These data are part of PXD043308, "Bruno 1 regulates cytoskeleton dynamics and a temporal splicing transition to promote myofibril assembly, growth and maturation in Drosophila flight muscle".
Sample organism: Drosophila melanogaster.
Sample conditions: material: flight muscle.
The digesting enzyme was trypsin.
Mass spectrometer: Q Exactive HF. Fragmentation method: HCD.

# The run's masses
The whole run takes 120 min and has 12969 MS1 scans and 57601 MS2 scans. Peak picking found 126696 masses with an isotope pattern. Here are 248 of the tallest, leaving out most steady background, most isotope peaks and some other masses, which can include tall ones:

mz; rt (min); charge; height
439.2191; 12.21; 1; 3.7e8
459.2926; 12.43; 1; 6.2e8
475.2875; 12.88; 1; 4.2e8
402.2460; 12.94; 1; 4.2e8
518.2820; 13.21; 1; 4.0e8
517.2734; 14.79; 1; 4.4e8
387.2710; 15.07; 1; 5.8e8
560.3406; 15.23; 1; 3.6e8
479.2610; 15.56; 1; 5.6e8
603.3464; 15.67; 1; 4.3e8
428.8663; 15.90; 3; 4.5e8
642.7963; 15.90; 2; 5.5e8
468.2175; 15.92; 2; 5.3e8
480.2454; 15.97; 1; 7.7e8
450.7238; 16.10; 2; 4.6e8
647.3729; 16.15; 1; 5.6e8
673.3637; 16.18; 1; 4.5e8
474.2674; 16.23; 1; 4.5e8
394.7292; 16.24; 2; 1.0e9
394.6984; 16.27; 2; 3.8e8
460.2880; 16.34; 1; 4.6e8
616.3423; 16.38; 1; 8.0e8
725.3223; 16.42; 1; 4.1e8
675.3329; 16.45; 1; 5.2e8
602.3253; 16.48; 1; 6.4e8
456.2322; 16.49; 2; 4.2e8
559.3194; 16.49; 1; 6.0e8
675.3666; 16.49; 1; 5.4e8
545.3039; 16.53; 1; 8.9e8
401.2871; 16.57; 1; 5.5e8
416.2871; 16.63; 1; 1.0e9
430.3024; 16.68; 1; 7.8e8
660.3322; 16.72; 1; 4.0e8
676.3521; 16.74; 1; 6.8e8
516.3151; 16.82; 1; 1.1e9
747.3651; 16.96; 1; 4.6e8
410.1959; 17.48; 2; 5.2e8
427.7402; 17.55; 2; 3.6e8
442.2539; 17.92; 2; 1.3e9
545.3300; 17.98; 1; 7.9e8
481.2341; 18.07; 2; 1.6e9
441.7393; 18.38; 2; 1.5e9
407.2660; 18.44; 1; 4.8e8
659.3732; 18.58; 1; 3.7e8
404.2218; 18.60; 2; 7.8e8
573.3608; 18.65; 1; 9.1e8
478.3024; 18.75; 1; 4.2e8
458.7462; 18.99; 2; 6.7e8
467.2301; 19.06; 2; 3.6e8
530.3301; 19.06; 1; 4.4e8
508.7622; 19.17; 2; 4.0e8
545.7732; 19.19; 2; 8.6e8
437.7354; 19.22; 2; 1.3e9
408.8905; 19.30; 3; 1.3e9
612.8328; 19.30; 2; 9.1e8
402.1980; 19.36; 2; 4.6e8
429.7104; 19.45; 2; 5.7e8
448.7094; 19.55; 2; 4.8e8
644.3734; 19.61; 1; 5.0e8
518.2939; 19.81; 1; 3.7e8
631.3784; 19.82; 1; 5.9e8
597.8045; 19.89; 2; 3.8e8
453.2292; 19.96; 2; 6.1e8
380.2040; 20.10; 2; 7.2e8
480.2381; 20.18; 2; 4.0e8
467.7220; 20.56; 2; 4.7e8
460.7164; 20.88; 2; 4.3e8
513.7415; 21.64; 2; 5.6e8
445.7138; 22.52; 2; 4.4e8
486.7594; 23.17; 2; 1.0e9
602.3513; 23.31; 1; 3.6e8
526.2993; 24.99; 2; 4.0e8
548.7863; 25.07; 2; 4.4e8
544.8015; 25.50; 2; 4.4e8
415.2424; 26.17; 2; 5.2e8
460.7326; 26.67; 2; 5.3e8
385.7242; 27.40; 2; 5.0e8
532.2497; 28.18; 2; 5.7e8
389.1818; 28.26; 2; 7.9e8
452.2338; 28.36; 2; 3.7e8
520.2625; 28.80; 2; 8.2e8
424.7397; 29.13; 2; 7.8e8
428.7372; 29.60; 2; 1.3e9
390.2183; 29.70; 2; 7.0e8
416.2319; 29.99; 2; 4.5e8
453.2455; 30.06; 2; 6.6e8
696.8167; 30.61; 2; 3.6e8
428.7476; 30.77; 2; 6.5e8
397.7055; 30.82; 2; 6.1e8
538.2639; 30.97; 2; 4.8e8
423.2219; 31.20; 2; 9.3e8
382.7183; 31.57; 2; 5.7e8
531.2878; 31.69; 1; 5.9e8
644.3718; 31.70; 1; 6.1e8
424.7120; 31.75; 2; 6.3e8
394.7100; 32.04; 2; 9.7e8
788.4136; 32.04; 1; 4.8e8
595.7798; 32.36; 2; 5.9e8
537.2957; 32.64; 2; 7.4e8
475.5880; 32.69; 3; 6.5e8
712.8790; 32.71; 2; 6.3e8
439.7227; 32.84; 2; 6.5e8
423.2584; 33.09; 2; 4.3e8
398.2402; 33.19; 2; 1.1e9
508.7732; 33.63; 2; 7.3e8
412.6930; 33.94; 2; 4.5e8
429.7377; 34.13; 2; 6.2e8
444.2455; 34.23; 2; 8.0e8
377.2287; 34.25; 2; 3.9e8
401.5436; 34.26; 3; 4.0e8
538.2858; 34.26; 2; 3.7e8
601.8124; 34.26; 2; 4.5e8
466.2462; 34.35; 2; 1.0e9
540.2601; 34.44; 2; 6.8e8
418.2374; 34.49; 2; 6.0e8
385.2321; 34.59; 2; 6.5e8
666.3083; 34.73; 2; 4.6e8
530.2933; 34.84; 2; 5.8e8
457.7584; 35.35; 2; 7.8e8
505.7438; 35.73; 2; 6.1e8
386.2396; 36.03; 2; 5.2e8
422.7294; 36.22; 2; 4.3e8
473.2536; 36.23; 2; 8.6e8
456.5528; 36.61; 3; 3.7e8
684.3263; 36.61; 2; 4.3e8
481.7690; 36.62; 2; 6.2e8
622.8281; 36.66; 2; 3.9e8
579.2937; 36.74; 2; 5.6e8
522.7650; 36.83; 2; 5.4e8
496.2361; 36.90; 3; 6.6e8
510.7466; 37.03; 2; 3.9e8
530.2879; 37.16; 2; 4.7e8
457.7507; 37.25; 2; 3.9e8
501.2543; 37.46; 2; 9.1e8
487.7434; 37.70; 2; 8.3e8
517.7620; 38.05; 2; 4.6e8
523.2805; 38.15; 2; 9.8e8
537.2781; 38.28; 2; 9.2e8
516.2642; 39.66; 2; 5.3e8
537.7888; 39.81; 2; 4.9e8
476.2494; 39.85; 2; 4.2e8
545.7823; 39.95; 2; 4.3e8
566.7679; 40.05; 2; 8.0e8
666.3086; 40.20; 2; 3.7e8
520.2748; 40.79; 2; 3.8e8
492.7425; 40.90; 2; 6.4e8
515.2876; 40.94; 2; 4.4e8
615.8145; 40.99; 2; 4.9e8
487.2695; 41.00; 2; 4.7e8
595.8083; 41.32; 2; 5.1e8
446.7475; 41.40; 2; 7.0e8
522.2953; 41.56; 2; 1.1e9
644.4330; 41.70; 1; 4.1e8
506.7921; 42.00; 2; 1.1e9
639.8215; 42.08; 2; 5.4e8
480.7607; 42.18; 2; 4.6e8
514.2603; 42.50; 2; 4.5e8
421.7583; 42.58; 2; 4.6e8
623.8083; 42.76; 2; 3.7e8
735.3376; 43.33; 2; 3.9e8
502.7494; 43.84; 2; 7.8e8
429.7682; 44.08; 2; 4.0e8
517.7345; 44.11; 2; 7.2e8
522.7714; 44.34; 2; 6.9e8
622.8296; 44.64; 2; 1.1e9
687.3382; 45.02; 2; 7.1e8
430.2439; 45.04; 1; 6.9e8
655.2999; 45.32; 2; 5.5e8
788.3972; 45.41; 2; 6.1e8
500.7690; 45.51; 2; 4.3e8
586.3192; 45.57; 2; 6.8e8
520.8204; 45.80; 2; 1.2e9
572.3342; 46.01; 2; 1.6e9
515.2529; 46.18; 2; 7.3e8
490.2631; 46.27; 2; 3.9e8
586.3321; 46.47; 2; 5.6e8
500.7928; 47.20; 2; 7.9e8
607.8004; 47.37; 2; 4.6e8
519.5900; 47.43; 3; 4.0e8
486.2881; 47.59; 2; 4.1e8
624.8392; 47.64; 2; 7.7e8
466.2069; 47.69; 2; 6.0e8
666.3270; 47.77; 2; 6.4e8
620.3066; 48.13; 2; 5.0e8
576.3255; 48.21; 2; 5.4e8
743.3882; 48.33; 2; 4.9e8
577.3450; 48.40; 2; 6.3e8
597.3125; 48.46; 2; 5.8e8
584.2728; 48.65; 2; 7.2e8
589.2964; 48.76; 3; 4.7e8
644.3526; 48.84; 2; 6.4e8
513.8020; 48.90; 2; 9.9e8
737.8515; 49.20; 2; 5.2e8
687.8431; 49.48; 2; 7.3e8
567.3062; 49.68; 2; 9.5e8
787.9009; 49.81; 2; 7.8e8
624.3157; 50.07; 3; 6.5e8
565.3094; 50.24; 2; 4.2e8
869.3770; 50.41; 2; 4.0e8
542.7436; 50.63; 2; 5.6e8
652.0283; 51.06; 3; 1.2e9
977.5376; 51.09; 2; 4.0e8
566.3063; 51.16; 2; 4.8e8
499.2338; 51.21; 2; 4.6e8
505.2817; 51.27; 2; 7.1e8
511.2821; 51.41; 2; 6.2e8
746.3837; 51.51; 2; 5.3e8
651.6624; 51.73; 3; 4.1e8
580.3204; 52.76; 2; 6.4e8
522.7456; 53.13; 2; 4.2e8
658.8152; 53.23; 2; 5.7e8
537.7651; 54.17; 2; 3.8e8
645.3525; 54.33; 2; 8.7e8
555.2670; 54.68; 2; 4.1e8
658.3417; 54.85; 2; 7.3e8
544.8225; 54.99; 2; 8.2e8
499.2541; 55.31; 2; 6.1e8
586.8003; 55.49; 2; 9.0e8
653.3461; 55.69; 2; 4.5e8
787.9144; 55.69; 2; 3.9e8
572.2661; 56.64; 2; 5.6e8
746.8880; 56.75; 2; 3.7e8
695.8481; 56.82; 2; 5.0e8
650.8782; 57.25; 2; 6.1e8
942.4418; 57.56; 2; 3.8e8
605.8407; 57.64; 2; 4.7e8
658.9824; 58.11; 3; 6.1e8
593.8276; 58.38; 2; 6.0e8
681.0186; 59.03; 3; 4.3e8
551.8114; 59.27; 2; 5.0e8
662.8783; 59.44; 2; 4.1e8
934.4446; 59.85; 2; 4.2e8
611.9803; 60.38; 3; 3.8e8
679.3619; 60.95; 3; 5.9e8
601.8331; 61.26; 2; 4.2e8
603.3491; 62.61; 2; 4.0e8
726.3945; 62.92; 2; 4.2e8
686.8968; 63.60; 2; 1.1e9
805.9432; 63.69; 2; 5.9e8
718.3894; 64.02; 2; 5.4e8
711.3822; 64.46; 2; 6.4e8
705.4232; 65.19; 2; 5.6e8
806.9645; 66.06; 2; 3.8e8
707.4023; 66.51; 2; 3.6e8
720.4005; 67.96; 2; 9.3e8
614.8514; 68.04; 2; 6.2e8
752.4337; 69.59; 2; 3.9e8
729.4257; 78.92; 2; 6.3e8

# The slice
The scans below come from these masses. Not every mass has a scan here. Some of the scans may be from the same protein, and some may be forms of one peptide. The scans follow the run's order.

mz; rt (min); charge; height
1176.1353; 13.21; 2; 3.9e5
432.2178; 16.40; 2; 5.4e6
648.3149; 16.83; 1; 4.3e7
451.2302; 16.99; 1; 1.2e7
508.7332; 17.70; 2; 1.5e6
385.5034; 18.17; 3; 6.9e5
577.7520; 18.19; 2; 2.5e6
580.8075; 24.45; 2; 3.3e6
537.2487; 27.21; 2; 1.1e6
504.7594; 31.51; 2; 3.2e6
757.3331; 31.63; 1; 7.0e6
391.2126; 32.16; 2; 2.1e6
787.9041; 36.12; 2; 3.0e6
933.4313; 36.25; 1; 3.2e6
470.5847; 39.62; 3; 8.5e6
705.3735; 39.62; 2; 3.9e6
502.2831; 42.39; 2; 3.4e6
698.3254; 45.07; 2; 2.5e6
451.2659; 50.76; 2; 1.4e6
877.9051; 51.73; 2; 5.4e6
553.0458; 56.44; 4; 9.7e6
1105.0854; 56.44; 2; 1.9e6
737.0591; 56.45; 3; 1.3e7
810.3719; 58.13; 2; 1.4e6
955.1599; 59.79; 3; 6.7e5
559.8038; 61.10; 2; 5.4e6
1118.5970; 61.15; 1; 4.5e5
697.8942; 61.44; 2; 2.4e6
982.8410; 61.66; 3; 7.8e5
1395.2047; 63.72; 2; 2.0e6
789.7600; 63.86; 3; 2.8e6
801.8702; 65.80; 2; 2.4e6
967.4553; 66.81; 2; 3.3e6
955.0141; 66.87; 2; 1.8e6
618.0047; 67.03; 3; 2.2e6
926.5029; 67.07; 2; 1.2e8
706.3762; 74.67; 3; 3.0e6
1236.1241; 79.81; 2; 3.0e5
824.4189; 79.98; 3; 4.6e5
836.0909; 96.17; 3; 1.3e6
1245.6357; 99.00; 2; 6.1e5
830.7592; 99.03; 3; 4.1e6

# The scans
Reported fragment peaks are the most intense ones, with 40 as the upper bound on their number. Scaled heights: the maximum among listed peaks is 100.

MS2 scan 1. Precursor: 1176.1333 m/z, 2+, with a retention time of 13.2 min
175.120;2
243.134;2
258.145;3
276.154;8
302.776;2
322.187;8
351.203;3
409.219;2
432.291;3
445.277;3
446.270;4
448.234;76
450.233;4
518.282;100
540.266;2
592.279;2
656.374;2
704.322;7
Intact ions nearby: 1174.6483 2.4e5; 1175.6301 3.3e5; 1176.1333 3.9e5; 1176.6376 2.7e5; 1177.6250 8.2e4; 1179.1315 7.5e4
Peak assignments: nothing assigned
Peptide: unassigned

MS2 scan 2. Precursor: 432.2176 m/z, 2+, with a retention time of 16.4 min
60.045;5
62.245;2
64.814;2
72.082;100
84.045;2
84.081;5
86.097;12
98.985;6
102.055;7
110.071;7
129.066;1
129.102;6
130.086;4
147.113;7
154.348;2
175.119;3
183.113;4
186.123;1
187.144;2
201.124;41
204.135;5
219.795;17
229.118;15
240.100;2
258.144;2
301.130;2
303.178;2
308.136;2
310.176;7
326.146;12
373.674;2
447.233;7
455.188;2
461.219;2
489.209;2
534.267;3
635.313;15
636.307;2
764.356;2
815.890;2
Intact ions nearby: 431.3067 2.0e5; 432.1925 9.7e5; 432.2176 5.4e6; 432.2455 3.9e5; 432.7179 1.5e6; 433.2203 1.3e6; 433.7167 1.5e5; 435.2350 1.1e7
Peak assignments: 60.045 [imm S], 72.082 [imm V], 84.045 [imm E-H2O], 84.081 [imm K-NH3], 102.055 [imm E], 110.071 [imm H], 129.102 [y1-H2O], 130.086 [y1-NH3], 147.113 [y1], 201.124 [a2], 229.118 [b2], 301.130 [int. HY], 308.136 [int. TSH-H2O], 310.176 [y2], 326.146 [int. TSH], 373.674 [y6-H2O²⁺], 447.233 [y3], 455.188 [int. ETSH], 489.209 [int. TSHY], 534.267 [y4], 635.313 [y5], 764.356 [y6]
Peptide: VETSHYK (confidence 99%)
Source protein: GM13116p (CG10737, Q95TV9)

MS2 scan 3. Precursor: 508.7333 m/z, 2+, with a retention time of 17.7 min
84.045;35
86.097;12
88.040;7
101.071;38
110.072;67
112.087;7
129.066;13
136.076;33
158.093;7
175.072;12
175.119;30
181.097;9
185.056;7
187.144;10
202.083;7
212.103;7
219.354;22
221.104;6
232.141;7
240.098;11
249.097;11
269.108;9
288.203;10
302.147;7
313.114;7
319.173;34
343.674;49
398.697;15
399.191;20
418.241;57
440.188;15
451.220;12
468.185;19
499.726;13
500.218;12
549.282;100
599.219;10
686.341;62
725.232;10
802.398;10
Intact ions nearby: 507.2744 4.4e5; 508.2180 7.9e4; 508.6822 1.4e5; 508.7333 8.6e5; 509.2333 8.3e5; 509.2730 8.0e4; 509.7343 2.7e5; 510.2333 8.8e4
Peak assignments: 84.045 [imm Q-NH3], 88.040 [a1], 101.071 [imm Q], 110.072 [imm H], 112.087 [imm R-NH3], 158.093 [y1-NH3], 175.072 [a2], 175.119 [y1], 185.056 [b2-H2O], 232.141 [y2], 269.108 [int. HM], 302.147 [y3-NH3], 313.114 [b3-H2O], 319.173 [y3], 343.674 [y6²⁺], 398.697 [y7-H2O²⁺], 399.191 [y7-NH3²⁺], 418.241 [y4], 440.188 [a4], 451.220 [y8²⁺], 468.185 [b4], 499.726 [precursor-H2O²⁺], 500.218 [precursor-NH3²⁺], 549.282 [y5], 686.341 [y6]
Peptide: DSQHMVSGR (confidence 99%)
Source protein: GM13116p (CG10737, Q95TV9)

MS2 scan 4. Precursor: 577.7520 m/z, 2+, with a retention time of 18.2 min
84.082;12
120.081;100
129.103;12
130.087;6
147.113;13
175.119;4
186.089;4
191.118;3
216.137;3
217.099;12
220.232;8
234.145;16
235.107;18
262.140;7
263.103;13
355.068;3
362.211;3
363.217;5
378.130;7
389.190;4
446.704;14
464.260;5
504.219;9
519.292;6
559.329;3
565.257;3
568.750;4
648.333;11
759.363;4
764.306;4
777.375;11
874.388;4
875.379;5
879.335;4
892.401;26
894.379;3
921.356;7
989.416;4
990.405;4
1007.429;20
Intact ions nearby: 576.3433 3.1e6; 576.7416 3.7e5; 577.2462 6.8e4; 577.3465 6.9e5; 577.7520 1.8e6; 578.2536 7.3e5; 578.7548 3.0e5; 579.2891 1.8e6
Peak assignments: 84.082 [imm K-NH3], 120.081 [imm F], 129.103 [y1-H2O], 130.087 [y1-NH3], 147.113 [y1], 216.137 [y2-H2O], 234.145 [y2], 235.107 [a2], 263.103 [b2], 378.130 [b3], 389.190 [y6²⁺], 446.704 [y7²⁺], 504.219 [y8²⁺], 519.292 [y4], 568.750 [precursor-H2O²⁺], 648.333 [y5], 759.363 [y6-H2O], 777.375 [y6], 874.388 [y7-H2O], 875.379 [y7-NH3], 892.401 [y7], 921.356 [b7], 989.416 [y8-H2O], 990.405 [y8-NH3], 1007.429 [y8]
Peptide: FDDEERESK (confidence 99%)
Source protein: V-type proton ATPase catalytic subunit A isoform 2 (Vha68-2, Q27331)

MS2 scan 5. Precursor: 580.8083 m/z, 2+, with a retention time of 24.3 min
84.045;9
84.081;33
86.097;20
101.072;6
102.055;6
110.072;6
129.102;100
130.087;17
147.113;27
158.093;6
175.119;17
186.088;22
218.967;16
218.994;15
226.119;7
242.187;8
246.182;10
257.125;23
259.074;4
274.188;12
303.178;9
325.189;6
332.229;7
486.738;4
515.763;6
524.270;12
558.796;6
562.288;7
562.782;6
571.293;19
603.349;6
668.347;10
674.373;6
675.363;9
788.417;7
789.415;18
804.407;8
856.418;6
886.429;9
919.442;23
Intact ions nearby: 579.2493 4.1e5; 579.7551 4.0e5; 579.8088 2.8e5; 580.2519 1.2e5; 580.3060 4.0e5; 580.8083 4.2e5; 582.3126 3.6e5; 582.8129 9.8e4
Peak assignments: 84.045 [imm E-H2O], 84.081 [imm K-NH3], 86.097 [imm L/I], 101.072 [imm Q], 102.055 [imm E], 129.102 [y1-H2O], 130.087 [y1-NH3], 147.113 [y1], 242.187 [b2], 515.763 [y9-NH3²⁺], 524.270 [y9²⁺], 675.363 [y6], 804.407 [y7], 919.442 [y8]
Peptide: LKDEEASLQK (confidence 90%)
Source protein: Epidermal growth factor receptor pathway substrate clone 15, isoform A (Eps-15, Q9W111)

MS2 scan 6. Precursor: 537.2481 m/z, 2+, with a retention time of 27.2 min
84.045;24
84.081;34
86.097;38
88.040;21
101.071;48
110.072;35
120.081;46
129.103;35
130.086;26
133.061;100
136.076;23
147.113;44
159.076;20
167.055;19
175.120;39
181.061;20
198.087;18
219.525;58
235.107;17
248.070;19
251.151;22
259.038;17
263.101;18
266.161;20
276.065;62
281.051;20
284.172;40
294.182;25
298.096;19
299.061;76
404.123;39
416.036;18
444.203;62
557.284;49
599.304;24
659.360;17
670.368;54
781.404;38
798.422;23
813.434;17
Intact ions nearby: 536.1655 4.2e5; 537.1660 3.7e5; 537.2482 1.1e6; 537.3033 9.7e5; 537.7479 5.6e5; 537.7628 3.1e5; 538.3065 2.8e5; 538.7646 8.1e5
Peak assignments: 84.045 [imm Q-NH3], 84.081 [imm K-NH3], 86.097 [imm L/I], 88.040 [a1], 101.071 [imm Q], 110.072 [imm H], 129.103 [y1-H2O], 130.086 [y1-NH3], 147.113 [y1], 248.070 [a2], 266.161 [y2-H2O], 276.065 [b2], 284.172 [y2], 298.096 [int. C(+57.02)H], 404.123 [b3], 444.203 [y3], 557.284 [y4], 670.368 [y5], 781.404 [y6-NH3], 798.422 [y6]
Peptide: DC(+57.02)QLIC(+57.02)HK (confidence 99%)
Source protein: GM13116p (CG10737, Q95TV9)

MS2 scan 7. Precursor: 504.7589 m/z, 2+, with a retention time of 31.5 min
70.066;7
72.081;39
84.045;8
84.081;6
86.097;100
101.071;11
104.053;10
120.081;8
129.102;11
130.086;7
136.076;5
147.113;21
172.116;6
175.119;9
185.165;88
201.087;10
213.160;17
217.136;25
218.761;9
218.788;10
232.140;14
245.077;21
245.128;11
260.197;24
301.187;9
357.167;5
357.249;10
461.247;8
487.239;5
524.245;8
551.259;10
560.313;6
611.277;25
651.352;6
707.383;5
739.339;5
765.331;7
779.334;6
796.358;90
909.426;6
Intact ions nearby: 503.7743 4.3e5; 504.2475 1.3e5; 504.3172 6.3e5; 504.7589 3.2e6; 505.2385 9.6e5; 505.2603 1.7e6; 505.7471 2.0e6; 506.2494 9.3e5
Peak assignments: 72.081 [imm V], 84.045 [imm E-H2O], 86.097 [imm L/I], 101.071 [imm Q], 136.076 [imm Y], 175.119 [y1], 185.165 [a2], 213.160 [b2], 232.140 [y2], 524.245 [y4], 611.277 [y5], 739.339 [y6], 779.334 [y7-NH3], 796.358 [y7]
Peptide: VIGQSYEGR (confidence 99%)
Source protein: RH58587p (anon-WO0140519.63, Q7JYV3)

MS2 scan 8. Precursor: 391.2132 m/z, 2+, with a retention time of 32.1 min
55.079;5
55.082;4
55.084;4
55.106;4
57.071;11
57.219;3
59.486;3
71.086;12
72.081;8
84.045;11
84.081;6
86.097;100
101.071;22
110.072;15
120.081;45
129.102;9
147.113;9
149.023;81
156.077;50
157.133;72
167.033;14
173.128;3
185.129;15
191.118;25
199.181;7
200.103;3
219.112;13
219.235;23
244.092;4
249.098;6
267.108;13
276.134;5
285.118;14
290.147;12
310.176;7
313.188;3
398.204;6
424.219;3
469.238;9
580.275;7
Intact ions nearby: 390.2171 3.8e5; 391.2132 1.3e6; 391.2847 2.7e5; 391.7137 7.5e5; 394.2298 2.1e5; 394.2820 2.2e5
Peak assignments: 84.045 [imm E-H2O], 86.097 [imm L/I], 101.071 [imm Q], 110.072 [imm H], 156.077 [y1], 157.133 [a2], 185.129 [b2], 200.103 [int. QA], 267.108 [y2-H2O], 285.118 [y2], 290.147 [y5-H2O²⁺], 313.188 [b3], 398.204 [y3], 469.238 [y4], 580.275 [y5-NH3]
Peptide: ALQALEH (confidence 98%)
Source protein: Small ribosomal subunit protein eS19A (RpS19a, P39018)

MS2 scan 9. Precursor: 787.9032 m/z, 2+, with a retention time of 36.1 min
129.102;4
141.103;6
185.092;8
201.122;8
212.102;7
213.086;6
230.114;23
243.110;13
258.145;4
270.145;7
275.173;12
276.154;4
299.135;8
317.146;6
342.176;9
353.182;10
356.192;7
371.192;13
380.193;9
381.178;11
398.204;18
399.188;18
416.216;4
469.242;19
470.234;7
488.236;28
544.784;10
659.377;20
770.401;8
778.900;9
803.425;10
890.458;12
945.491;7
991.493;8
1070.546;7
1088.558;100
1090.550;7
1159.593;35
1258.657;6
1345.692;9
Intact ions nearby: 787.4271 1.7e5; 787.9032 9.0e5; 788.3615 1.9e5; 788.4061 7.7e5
Peak assignments: 129.102 [y1-H2O], 185.092 [int. SP], 212.102 [b2-H2O], 213.086 [b2-NH3], 230.114 [b2], 258.145 [y3-NH3], 270.145 [int. APT], 275.173 [y3], 299.135 [b3-H2O], 317.146 [b3], 398.204 [b4-H2O], 399.188 [b4-NH3], 416.216 [b4], 469.242 [b5-H2O], 544.784 [y12²⁺], 659.377 [y7], 778.900 [precursor-H2O²⁺], 803.425 [y9], 890.458 [y10], 991.493 [y11], 1070.546 [y12-H2O], 1088.558 [y12], 1159.593 [y13], 1258.657 [y14], 1345.692 [y15]
Peptide: QTSVAPTSGSPTSVAGK (confidence 99%)
Source protein: GM13116p (CG10737, Q95TV9)

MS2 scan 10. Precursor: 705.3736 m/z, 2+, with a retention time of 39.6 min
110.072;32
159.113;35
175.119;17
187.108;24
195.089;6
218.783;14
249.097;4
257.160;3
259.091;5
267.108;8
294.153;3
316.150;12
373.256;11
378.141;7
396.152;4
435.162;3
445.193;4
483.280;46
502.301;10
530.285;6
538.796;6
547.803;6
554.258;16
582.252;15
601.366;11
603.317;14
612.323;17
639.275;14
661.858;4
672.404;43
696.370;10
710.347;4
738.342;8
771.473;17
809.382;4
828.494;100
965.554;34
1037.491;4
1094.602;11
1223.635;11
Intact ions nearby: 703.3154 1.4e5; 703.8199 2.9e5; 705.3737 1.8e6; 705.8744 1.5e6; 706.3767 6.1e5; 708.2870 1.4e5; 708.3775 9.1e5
Peak assignments: 110.072 [imm H], 159.113 [a2], 175.119 [y1], 187.108 [b2], 195.089 [int. HG], 249.097 [int. EH-H2O], 257.160 [y2-NH3], 259.091 [int. EE], 267.108 [int. EH], 316.150 [b3], 373.256 [y3], 378.141 [int. EEH-H2O], 396.152 [int. EEH], 445.193 [b4], 483.280 [y9²⁺], 502.301 [y4], 538.796 [y10-H2O²⁺], 547.803 [y10²⁺], 554.258 [a5], 582.252 [b5], 601.366 [y5], 603.317 [y11-H2O²⁺], 612.323 [y11²⁺], 639.275 [b6], 661.858 [y12²⁺], 672.404 [y6], 696.370 [precursor-H2O²⁺], 710.347 [a7], 738.342 [b7], 771.473 [y7], 809.382 [b8], 828.494 [y8], 965.554 [y9], 1037.491 [b10], 1094.602 [y10], 1223.635 [y11]
Peptide: SVEEHGVAVEVVR (confidence 99%)
Source protein: GM13116p (CG10737, Q95TV9)

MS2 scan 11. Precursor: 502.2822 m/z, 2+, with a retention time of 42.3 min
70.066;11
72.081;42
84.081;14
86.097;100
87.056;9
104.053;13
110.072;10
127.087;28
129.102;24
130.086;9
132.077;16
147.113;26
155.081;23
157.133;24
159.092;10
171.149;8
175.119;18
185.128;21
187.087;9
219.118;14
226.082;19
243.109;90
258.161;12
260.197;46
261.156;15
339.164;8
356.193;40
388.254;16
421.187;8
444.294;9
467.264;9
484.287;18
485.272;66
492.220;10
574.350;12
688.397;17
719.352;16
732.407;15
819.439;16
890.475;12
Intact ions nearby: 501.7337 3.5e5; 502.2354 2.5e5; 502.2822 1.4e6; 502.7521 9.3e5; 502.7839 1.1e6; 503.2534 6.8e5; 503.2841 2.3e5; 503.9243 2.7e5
Peak assignments: 72.081 [imm V], 84.081 [imm K-NH3], 86.097 [imm L/I], 87.056 [imm N], 104.053 [imm M], 129.102 [y1-H2O], 130.086 [y1-NH3], 147.113 [y1], 157.133 [a2], 185.128 [b2], 260.197 [y2], 388.254 [y4], 574.350 [y6], 688.397 [y7], 819.439 [y8], 890.475 [y9]
Peptide: IAMNSVGAIK (confidence 99%)
Source protein: GM13116p (CG10737, Q95TV9)

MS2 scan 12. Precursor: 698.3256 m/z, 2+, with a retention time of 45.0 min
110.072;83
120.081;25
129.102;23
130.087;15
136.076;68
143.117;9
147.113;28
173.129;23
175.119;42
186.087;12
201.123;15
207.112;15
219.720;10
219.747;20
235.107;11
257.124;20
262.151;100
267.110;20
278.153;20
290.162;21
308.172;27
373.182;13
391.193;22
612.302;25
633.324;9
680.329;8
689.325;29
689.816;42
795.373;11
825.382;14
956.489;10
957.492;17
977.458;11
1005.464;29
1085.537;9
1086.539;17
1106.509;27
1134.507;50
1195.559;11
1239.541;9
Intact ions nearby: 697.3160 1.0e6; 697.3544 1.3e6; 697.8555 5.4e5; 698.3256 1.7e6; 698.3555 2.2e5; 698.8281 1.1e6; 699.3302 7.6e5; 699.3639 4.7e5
Peak assignments: nothing assigned
Peptide: no confident match

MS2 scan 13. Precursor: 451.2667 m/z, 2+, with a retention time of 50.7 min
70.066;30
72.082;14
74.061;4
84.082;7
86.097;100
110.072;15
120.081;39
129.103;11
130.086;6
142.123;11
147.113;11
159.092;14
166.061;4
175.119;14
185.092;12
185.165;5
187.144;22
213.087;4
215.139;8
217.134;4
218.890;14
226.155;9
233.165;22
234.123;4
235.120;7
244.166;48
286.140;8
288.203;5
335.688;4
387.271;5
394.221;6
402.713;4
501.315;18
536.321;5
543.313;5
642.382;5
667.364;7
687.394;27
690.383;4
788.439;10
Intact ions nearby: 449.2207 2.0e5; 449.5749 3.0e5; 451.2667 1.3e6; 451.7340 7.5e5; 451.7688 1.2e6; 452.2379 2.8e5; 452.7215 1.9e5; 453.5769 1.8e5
Peak assignments: 72.082 [imm V], 74.061 [imm T], 86.097 [imm L/I], 159.092 [imm W], 175.119 [y1], 187.144 [a2], 215.139 [b2], 288.203 [y2], 335.688 [y5-NH3²⁺], 387.271 [y3], 501.315 [y4], 687.394 [y5], 788.439 [y6]
Peptide: ITWNVIR (confidence 99%)
Source protein: V-type proton ATPase catalytic subunit A isoform 2 (Vha68-2, Q27331)

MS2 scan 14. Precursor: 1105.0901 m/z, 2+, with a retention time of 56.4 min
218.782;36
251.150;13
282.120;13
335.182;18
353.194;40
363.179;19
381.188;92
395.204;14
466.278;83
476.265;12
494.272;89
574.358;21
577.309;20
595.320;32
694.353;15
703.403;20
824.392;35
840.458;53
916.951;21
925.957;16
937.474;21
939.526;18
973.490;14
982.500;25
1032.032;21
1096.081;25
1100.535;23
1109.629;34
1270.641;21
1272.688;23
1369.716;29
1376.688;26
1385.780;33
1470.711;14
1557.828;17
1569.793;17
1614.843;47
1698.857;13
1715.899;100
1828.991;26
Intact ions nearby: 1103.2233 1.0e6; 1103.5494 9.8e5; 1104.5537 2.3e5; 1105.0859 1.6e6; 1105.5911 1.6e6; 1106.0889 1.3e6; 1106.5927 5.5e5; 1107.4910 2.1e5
Peak assignments: 251.150 [int. HI], 282.120 [int. GSH], 353.194 [a4], 363.179 [b4-H2O], 381.188 [b4], 395.204 [int. GSHI], 466.278 [a5], 476.265 [b5-H2O], 494.272 [b5], 574.358 [y5], 577.309 [b6-H2O], 595.320 [b6], 703.403 [y6], 824.392 [b9], 840.458 [y7], 916.951 [b18-H2O²⁺], 925.957 [b18²⁺], 937.474 [b10], 939.526 [y8], 973.490 [b19-H2O²⁺], 982.500 [b19²⁺], 1032.032 [b20²⁺], 1096.081 [precursor-H2O²⁺], 1100.535 [b11], 1109.629 [y10], 1270.641 [b13], 1272.688 [y11], 1369.716 [b14], 1385.780 [y12], 1557.828 [y14], 1614.843 [y15], 1698.857 [y16-NH3], 1715.899 [y16], 1828.991 [y17]
Peptide: VGSHITGGDLYGLVHENTLVK (confidence 99%)
Source protein: V-type proton ATPase catalytic subunit A isoform 2 (Vha68-2, Q27331)

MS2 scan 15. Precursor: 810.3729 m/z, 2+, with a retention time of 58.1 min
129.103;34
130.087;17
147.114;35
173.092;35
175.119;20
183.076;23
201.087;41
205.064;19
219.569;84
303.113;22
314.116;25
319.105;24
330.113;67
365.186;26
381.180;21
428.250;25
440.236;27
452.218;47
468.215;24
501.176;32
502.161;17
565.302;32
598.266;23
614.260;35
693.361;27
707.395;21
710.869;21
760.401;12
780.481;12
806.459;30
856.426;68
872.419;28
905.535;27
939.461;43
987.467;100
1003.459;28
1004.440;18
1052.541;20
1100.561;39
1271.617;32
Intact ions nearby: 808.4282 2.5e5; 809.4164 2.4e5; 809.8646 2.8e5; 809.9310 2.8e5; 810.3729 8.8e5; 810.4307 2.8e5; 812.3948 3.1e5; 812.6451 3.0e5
Peak assignments: 129.103 [y1-H2O], 130.087 [y1-NH3], 147.114 [y1], 173.092 [a2], 183.076 [b2-H2O], 201.087 [b2], 205.064 [int. M(+15.99)G], 319.105 [int. M(+15.99)GN], 330.113 [b3-H2O], 365.186 [y3], 452.218 [y4], 501.176 [b5-H2O], 502.161 [b5-NH3], 565.302 [y5], 614.260 [b6-H2O], 693.361 [y6], 856.426 [y7], 987.467 [y8], 1100.561 [y9], 1271.617 [y11]
Peptide: EAM(+15.99)GNIMYQLSSMK via the M+1 peak (confidence 99%)
Source protein: V-type proton ATPase catalytic subunit A isoform 2 (Vha68-2, Q27331)

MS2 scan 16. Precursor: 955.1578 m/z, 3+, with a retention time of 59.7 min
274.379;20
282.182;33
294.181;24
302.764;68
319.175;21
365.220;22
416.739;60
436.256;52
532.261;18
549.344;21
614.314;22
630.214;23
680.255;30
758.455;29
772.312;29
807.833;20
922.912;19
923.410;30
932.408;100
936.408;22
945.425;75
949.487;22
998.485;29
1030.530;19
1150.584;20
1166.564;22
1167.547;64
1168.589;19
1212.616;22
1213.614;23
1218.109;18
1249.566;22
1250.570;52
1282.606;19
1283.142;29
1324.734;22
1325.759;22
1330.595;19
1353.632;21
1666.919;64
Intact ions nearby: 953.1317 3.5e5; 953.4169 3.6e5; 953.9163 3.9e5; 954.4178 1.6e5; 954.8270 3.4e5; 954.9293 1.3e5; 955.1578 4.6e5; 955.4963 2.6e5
Peak assignments: nothing assigned
Peptide: no reliable match

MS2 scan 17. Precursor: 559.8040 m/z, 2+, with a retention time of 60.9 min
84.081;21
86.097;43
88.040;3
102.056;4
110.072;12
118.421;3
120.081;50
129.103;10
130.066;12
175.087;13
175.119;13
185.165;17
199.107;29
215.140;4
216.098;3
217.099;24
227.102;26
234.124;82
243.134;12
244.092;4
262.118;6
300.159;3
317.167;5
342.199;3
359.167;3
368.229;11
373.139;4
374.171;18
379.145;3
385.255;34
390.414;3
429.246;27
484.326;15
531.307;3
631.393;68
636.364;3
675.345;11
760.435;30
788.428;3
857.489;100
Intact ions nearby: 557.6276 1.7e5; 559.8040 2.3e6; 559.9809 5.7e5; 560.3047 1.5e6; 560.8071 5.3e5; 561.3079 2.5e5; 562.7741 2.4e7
Peak assignments: 86.097 [imm L/I], 102.056 [imm E], 120.081 [imm F], 175.119 [y1], 199.107 [int. PE-CO], 227.102 [int. PE], 234.124 [a2], 262.118 [b2], 359.167 [b3], 368.229 [y3-NH3], 374.171 [int. FPE], 385.255 [y3], 429.246 [y7²⁺], 484.326 [y4], 631.393 [y5], 760.435 [y6], 857.489 [y7]
Peptide: NFPEFVPLR (confidence 99%)
Source protein: V-type proton ATPase catalytic subunit A isoform 2 (Vha68-2, Q27331)

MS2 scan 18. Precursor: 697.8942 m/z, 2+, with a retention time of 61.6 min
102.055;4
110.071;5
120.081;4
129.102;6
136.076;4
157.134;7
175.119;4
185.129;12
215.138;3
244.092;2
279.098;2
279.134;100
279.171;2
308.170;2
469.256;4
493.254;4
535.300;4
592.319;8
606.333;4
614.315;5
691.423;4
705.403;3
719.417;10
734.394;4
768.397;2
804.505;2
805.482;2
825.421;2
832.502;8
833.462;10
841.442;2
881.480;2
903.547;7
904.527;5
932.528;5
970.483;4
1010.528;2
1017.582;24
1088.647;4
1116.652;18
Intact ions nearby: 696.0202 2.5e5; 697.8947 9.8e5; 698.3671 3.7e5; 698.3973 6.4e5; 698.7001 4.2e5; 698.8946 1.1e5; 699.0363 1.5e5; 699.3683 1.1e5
Peak assignments: 110.071 [imm H], 136.076 [imm Y], 157.134 [a2], 185.129 [b2], 279.134 [y2], 308.170 [int. IGH], 691.423 [a8], 719.417 [b8], 804.505 [a9], 832.502 [b9], 903.547 [b10], 1017.582 [b11], 1116.652 [b12]
Peptide: LAVGAIGHLANVPY (confidence 80%); none of these (confidence 20%)
Source protein: AT02348p (UQCR-C2, Q9VV75), if the peptide is right

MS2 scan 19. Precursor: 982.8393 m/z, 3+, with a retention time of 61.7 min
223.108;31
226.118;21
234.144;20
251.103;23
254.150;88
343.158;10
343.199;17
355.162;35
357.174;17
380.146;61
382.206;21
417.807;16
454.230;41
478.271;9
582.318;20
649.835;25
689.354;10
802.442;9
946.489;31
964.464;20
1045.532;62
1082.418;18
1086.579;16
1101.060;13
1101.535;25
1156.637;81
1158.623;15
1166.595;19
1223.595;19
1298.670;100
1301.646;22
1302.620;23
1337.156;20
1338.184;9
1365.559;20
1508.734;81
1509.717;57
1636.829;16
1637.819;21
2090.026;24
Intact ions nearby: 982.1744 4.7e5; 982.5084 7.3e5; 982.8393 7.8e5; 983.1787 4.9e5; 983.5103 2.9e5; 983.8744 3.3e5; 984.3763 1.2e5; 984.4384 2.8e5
Peak assignments: 234.144 [y2], 254.150 [b3-H2O], 343.158 [int. AGVD], 343.199 [b4], 355.162 [int. PQE], 357.174 [int. DLQ], 382.206 [b5-H2O], 454.230 [int. DLQP], 478.271 [y4], 946.489 [y8], 1045.532 [y18²⁺], 1101.060 [y19-NH3²⁺], 1223.595 [y21²⁺], 1301.646 [y23²⁺], 1337.156 [y24²⁺], 1508.734 [y13], 1636.829 [y14], 1637.819 [y14 13C], 2090.026 [y18]
Peptide: ATVAGVDLQPQEVKPTYSNPELEMISK via the M+2 peak (confidence 90%)
Source protein: Epidermal growth factor receptor pathway substrate clone 15, isoform A (Eps-15, Q9W111)

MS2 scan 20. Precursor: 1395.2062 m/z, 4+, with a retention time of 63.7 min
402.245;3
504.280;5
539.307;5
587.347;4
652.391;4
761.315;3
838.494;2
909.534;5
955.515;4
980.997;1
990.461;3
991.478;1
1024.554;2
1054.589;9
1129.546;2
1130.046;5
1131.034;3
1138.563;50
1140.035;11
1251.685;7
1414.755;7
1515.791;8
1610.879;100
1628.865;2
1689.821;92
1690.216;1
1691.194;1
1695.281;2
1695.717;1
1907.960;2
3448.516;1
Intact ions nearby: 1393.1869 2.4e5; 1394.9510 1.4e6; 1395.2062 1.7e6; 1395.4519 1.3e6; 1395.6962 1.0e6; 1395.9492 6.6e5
Peak assignments: nothing assigned
Peptide: no confident match

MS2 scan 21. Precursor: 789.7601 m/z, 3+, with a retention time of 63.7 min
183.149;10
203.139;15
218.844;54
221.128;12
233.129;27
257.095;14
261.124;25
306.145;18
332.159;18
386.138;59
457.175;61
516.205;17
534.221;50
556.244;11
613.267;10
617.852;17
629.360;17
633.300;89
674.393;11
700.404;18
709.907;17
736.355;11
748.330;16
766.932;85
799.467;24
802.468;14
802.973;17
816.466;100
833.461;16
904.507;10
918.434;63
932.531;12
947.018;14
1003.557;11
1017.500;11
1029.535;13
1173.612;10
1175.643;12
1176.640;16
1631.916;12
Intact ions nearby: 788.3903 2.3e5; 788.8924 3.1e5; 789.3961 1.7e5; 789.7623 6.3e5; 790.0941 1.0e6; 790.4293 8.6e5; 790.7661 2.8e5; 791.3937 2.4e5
Peak assignments: 203.139 [y2], 332.159 [int. PYA], 534.221 [int. PYASD], 617.852 [b13²⁺], 629.360 [b6], 674.393 [b14²⁺], 700.404 [b7], 709.907 [b15²⁺], 736.355 [y7], 766.932 [b16²⁺], 799.467 [b8], 816.466 [b17²⁺], 1631.916 [b17]
Peptide: VGSSK(+57.02)LAVGAIGHLANVPYASDLA (confidence 35%); none of these (confidence 65%)
Source protein: AT02348p (UQCR-C2, Q9VV75), if the peptide is right

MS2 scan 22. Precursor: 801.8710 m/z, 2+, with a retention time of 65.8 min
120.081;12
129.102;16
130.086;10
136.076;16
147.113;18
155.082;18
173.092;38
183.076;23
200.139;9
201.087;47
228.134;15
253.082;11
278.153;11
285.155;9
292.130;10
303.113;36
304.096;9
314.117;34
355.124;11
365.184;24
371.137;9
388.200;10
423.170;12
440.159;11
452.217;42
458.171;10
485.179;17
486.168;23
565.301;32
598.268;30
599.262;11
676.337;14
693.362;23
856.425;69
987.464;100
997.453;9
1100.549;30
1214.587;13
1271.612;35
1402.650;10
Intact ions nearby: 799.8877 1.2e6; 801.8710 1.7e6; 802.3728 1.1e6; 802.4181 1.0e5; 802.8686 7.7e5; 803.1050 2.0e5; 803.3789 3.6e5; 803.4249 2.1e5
Peak assignments: 129.102 [y1-H2O], 130.086 [y1-NH3], 136.076 [imm Y], 147.113 [y1], 173.092 [a2], 183.076 [b2-H2O], 200.139 [int. NI-CO], 201.087 [b2], 228.134 [int. NI], 278.153 [y2], 285.155 [int. GNI], 292.130 [int. YQ], 303.113 [int. MGN], 314.117 [b3-H2O], 365.184 [y3], 371.137 [b4-H2O], 423.170 [int. MYQ], 452.217 [y4], 485.179 [b5-H2O], 486.168 [b5-NH3], 565.301 [y5], 598.268 [b6-H2O], 676.337 [y6-NH3], 693.362 [y6], 856.425 [y7], 987.464 [y8], 1100.549 [y9], 1214.587 [y10], 1271.612 [y11], 1402.650 [y12]
Peptide: EAMGNIMYQLSSMK (confidence 99%)
Source protein: V-type proton ATPase catalytic subunit A isoform 2 (Vha68-2, Q27331)

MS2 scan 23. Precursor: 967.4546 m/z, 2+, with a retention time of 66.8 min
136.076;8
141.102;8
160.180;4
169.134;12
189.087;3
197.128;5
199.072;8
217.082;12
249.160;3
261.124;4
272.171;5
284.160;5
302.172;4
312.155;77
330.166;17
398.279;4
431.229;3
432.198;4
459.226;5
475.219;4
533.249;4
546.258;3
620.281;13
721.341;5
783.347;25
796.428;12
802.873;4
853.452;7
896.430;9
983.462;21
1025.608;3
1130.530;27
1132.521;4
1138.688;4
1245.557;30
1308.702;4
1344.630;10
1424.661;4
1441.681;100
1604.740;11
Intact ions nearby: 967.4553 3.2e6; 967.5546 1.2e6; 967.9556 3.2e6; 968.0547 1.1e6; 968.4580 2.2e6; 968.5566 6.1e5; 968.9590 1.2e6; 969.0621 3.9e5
Peak assignments: 136.076 [imm Y], 169.134 [int. PV-CO], 189.087 [a2], 197.128 [int. PV], 199.072 [b2-H2O], 217.082 [b2], 261.124 [int. YP], 272.171 [y2], 302.172 [a3], 312.155 [b3-H2O], 330.166 [b3], 432.198 [y3], 459.226 [int. PVDF], 475.219 [b4-H2O], 533.249 [y4], 546.258 [int. PVDFS], 620.281 [y5], 721.341 [y12²⁺], 783.347 [y6], 802.873 [y13²⁺], 896.430 [y7], 983.462 [y8], 1130.530 [y9], 1245.557 [y10], 1344.630 [y11], 1424.661 [y12-NH3], 1441.681 [y12], 1604.740 [y13]
Peptide: DTIYPVDFSIYSTC(+57.02)PR (confidence 99%)
Source protein: GM13116p (CG10737, Q95TV9)

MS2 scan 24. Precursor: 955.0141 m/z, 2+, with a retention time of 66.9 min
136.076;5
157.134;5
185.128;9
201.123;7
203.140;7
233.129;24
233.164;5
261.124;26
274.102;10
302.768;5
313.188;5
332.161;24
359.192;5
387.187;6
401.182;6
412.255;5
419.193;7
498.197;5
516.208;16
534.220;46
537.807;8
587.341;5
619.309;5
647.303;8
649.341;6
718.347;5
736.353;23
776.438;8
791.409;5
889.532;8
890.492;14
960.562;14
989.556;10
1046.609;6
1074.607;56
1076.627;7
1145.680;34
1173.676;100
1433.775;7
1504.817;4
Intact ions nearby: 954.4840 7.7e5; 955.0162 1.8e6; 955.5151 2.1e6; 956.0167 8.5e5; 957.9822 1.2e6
Peak assignments: 136.076 [imm Y], 157.134 [a2], 185.128 [b2], 203.140 [y2], 233.129 [int. PY-CO], 261.124 [int. PY], 274.102 [int. ASD], 332.161 [int. PYA], 387.187 [y4-H2O], 412.255 [b5], 419.193 [int. PYAS], 534.220 [int. PYASD], 537.807 [b11²⁺], 587.341 [b12²⁺], 647.303 [int. PYASDL], 718.347 [y7-H2O], 736.353 [y7], 776.438 [b8], 889.532 [b9], 960.562 [b10], 1046.609 [a11], 1074.607 [b11], 1145.680 [a12], 1173.676 [b12], 1433.775 [b14], 1504.817 [b15]
Peptide: LAVGAIGH(+57.02)LANVPYASDLA (confidence 70%); none of these (confidence 30%)
Source protein: AT02348p (UQCR-C2, Q9VV75), if the peptide is right

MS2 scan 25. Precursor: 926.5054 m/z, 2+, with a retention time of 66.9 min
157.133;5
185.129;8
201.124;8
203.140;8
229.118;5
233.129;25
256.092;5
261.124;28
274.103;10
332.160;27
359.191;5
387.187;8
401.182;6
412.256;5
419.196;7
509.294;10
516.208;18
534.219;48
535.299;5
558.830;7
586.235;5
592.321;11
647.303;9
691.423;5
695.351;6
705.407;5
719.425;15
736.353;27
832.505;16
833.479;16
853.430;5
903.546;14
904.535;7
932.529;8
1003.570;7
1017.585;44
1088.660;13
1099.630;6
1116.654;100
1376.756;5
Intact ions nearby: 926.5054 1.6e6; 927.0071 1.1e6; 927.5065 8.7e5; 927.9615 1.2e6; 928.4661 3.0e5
Peak assignments: 157.133 [a2], 185.129 [b2], 201.124 [int. DL-CO], 203.140 [y2], 229.118 [int. DL], 233.129 [int. PY-CO], 256.092 [int. ASD-H2O], 261.124 [int. PY], 274.103 [int. ASD], 332.160 [int. PYA], 387.187 [y4-H2O], 412.256 [b5], 419.196 [int. PYAS], 509.294 [b11²⁺], 534.219 [int. PYASD], 558.830 [b12²⁺], 647.303 [int. PYASDL], 691.423 [a8], 719.425 [b8], 736.353 [y7], 832.505 [b9], 903.546 [b10], 1017.585 [b11], 1088.660 [a12], 1099.630 [b12-NH3], 1116.654 [b12], 1376.756 [b14]
Peptide: LAVGAIGHLANVPYASDLA (confidence 99%)
Source protein: AT02348p (UQCR-C2, Q9VV75)

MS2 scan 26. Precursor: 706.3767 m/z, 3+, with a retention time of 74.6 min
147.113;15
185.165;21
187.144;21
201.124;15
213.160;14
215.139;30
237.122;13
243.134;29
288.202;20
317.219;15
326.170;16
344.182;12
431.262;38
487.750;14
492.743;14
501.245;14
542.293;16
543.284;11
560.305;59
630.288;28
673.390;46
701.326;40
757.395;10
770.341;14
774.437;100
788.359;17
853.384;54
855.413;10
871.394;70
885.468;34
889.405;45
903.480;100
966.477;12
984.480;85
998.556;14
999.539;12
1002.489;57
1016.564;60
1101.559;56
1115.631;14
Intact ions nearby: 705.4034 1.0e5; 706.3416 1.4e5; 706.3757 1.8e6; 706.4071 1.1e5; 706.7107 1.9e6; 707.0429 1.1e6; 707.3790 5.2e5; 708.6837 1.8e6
Peak assignments: 147.113 [y1], 185.165 [int. LV-CO], 187.144 [int. TL-CO], 213.160 [int. LV], 215.139 [int. TL], 237.122 [a2], 243.134 [int. LE], 317.219 [y3], 326.170 [int. LET-H2O], 344.182 [int. LET], 431.262 [y4], 492.743 [b9-H2O²⁺], 501.245 [b4], 542.293 [y5-H2O], 560.305 [y5], 630.288 [b5], 673.390 [y6], 701.326 [b6], 770.341 [b7-H2O], 774.437 [y7], 788.359 [b7], 871.394 [b8-H2O], 885.468 [y8-H2O], 889.405 [b8], 903.480 [y8], 984.480 [b9-H2O], 998.556 [y9-H2O], 999.539 [y9-NH3], 1002.489 [b9], 1016.564 [y9], 1101.559 [b10], 1115.631 [y10]
Peptide: TYVHEASTLVLETIENGIK (confidence 99%)
Source protein: GM13116p (CG10737, Q95TV9)

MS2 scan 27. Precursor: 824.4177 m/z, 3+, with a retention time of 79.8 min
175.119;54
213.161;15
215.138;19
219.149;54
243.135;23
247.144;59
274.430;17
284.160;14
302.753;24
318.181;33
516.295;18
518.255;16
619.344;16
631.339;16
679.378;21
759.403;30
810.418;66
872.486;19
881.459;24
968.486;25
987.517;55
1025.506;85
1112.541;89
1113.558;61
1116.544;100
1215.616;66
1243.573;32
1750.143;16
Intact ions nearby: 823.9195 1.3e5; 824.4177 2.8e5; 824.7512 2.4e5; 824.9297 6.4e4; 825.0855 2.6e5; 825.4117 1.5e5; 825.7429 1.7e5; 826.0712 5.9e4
Peak assignments: 175.119 [y1], 213.161 [int. LV], 215.138 [int. EL-CO], 219.149 [a2], 243.135 [int. EL], 247.144 [b2], 318.181 [b3], 679.378 [y5], 810.418 [y6], 881.459 [y7], 968.486 [y8], 1025.506 [y9], 1112.541 [y10], 1243.573 [y11]
Peptide: VFAVSGPVVTAEAMSGSAMYELVR (confidence 90%)
Source protein: V-type proton ATPase catalytic subunit A isoform 2 (Vha68-2, Q27331)

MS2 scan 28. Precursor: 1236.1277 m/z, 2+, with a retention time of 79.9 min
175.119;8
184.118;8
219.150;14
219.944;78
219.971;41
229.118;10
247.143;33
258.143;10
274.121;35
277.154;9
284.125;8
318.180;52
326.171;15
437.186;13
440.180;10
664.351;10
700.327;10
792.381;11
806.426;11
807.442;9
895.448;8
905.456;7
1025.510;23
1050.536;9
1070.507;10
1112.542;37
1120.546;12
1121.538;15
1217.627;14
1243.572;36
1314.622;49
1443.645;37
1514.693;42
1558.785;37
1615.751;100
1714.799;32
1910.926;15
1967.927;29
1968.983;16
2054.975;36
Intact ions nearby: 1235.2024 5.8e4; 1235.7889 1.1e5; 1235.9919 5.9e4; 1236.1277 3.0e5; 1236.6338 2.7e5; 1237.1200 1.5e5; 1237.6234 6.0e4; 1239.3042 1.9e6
Same neutral mass as scan 27, in a different charge state and at about the same time. Recurring here: scan 27's b2, b3, y1, y9, y10 and y11.
Peak assignments: 175.119 [y1], 219.150 [a2], 247.143 [b2], 258.143 [int. AVS], 318.180 [b3], 1025.510 [y9], 1112.542 [y10], 1243.572 [y11], 1314.622 [y12], 1443.645 [y13], 1514.693 [y14], 1615.751 [y15], 1714.799 [y16], 1910.926 [y18], 1967.927 [y19], 2054.975 [y20]
Peptide: VFAVSGPVVTAEAMSGSAMYELVR (confidence 90%)
Source protein: V-type proton ATPase catalytic subunit A isoform 2 (Vha68-2, Q27331)

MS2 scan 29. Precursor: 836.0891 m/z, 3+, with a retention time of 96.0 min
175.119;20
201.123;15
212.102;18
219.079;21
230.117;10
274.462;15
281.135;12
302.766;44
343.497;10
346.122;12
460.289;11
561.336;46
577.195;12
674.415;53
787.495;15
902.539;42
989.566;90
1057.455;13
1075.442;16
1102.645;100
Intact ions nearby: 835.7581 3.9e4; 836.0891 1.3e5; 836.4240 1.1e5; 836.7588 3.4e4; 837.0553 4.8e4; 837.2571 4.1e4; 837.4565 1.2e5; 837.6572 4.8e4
Peak assignments: 175.119 [y1], 201.123 [int. TV], 219.079 [b2], 460.289 [y4], 561.336 [y5], 577.195 [b5], 674.415 [y6], 787.495 [y7], 902.539 [y8], 989.566 [y9], 1075.442 [b9], 1102.645 [y10]
Peptide: AM(+15.99)DQDEQQLQTVISDILTTALR via the M+1 peak (confidence 98%)
Source protein: GM13116p (CG10737, Q95TV9)

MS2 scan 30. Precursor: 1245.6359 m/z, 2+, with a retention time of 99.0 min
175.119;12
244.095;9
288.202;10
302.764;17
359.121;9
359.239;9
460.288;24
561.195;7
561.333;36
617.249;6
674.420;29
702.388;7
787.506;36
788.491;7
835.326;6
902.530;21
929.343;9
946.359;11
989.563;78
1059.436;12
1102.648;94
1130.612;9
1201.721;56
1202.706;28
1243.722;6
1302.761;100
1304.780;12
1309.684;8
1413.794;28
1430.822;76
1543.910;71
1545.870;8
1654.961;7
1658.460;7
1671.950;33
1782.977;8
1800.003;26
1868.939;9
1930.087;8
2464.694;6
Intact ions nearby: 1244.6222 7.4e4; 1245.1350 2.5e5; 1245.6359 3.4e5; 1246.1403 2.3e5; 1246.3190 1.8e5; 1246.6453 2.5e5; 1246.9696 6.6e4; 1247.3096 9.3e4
Peak assignments: 175.119 [y1], 244.095 [int. DQ], 288.202 [y2], 359.121 [int. DQD], 359.239 [y3], 460.288 [y4], 561.195 [b5], 561.333 [y5], 674.420 [y6], 787.506 [y7], 902.530 [y8], 929.343 [b8-NH3], 946.359 [b8], 989.563 [y9], 1059.436 [b9], 1102.648 [y10], 1201.721 [y11], 1302.761 [y12], 1413.794 [y13-NH3], 1430.822 [y13], 1543.910 [y14], 1654.961 [y15-NH3], 1671.950 [y15], 1782.977 [y16-NH3], 1800.003 [y16]
Peptide: AMDQDEQQLQTVISDILTTALR via the M+1 peak (confidence 99%)
Source protein: GM13116p (CG10737, Q95TV9)

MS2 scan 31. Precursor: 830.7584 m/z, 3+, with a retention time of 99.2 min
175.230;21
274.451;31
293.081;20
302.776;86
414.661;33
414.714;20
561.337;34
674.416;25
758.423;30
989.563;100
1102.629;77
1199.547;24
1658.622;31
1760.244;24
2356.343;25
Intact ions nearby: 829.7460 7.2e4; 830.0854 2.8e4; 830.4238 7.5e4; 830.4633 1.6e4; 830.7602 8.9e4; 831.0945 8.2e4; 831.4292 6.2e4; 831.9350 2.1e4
Peak assignments: 561.337 [y5], 674.416 [y6], 989.563 [y9], 1102.629 [y10]
Peptide: AMDQDEQQLQTVISDILTTALR via the M+1 peak (confidence 60%); none of these (confidence 40%)
Source protein: GM13116p (CG10737, Q95TV9), if the peptide is right

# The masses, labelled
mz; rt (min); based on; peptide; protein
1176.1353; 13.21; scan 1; unassigned; -
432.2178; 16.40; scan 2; VETSHYK; GM13116p (Q95TV9)
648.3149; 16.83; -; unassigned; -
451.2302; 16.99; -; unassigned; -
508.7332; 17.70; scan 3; DSQHMVSGR; GM13116p (Q95TV9)
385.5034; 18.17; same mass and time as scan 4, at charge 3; FDDEERESK; Vha68-2
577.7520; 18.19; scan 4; FDDEERESK; Vha68-2
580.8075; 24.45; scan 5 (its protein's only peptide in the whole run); LKDEEASLQK; Eps-15 (rests on one peptide)
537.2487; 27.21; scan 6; DC(+57.02)QLIC(+57.02)HK; GM13116p (Q95TV9)
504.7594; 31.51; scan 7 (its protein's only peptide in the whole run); VIGQSYEGR; RH58587p (Q7JYV3) (rests on one peptide)
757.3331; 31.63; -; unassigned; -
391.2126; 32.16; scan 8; ALQALEH; RpS19a
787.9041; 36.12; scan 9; QTSVAPTSGSPTSVAGK; GM13116p (Q95TV9)
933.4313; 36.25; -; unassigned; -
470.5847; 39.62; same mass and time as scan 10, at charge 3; SVEEHGVAVEVVR; GM13116p (Q95TV9)
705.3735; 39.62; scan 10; SVEEHGVAVEVVR; GM13116p (Q95TV9)
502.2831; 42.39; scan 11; IAMNSVGAIK; GM13116p (Q95TV9)
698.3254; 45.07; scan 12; unassigned; -
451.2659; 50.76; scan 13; ITWNVIR; Vha68-2
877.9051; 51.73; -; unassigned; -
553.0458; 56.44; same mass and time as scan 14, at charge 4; VGSHITGGDLYGLVHENTLVK; Vha68-2
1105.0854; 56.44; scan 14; VGSHITGGDLYGLVHENTLVK; Vha68-2
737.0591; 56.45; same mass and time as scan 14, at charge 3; VGSHITGGDLYGLVHENTLVK; Vha68-2
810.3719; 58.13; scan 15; EAM(+15.99)GNIMYQLSSMK via the M+1 peak; Vha68-2
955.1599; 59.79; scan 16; unassigned; -
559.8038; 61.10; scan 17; NFPEFVPLR; Vha68-2
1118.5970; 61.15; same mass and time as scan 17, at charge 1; NFPEFVPLR; Vha68-2
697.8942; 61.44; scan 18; LAVGAIGHLANVPY (uncertain); UQCR-C2, if the peptide is right
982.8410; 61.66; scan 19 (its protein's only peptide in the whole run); ATVAGVDLQPQEVKPTYSNPELEMISK via the M+2 peak; Eps-15 (rests on one peptide)
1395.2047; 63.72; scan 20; unassigned; -
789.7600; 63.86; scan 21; VGSSK(+57.02)LAVGAIGHLANVPYASDLA (only a guess); UQCR-C2, if the peptide is right
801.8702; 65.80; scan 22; EAMGNIMYQLSSMK; Vha68-2
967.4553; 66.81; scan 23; DTIYPVDFSIYSTC(+57.02)PR; GM13116p (Q95TV9)
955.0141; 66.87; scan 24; LAVGAIGH(+57.02)LANVPYASDLA (uncertain); UQCR-C2, if the peptide is right
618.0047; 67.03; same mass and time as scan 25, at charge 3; LAVGAIGHLANVPYASDLA; UQCR-C2
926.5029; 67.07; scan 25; LAVGAIGHLANVPYASDLA; UQCR-C2
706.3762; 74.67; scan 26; TYVHEASTLVLETIENGIK; GM13116p (Q95TV9)
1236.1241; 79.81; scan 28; VFAVSGPVVTAEAMSGSAMYELVR; Vha68-2
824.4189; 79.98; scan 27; VFAVSGPVVTAEAMSGSAMYELVR; Vha68-2
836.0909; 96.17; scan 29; AM(+15.99)DQDEQQLQTVISDILTTALR via the M+1 peak; GM13116p (Q95TV9)
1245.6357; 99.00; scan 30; AMDQDEQQLQTVISDILTTALR via the M+1 peak; GM13116p (Q95TV9)
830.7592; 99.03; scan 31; AMDQDEQQLQTVISDILTTALR via the M+1 peak (uncertain); GM13116p (Q95TV9), if the peptide is right

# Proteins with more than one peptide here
- Scans 2, 3, 6, 9, 10, 11, 23, 26, 29 and 30: 9 peptides of GM13116p (CG10737, Q95TV9). These scans cover residues 64-80, 201-213, 262-268, 301-348, 371-379, 822-840 and 902-909 of its 944 residues. Scan 31 may belong here too.
- Scans 4, 13, 14, 15, 17, 22, 27 and 28: 6 peptides of V-type proton ATPase catalytic subunit A isoform 2 (Vha68-2, Q27331). These scans cover residues 7-15, 19-42, 140-160, 465-473 and 562-582 of its 614 residues.
- Scans 5 and 19: 2 peptides of Epidermal growth factor receptor pathway substrate clone 15, isoform A (Eps-15, Q9W111). These scans cover residues 403-429 and 546-555 of its 1253 residues.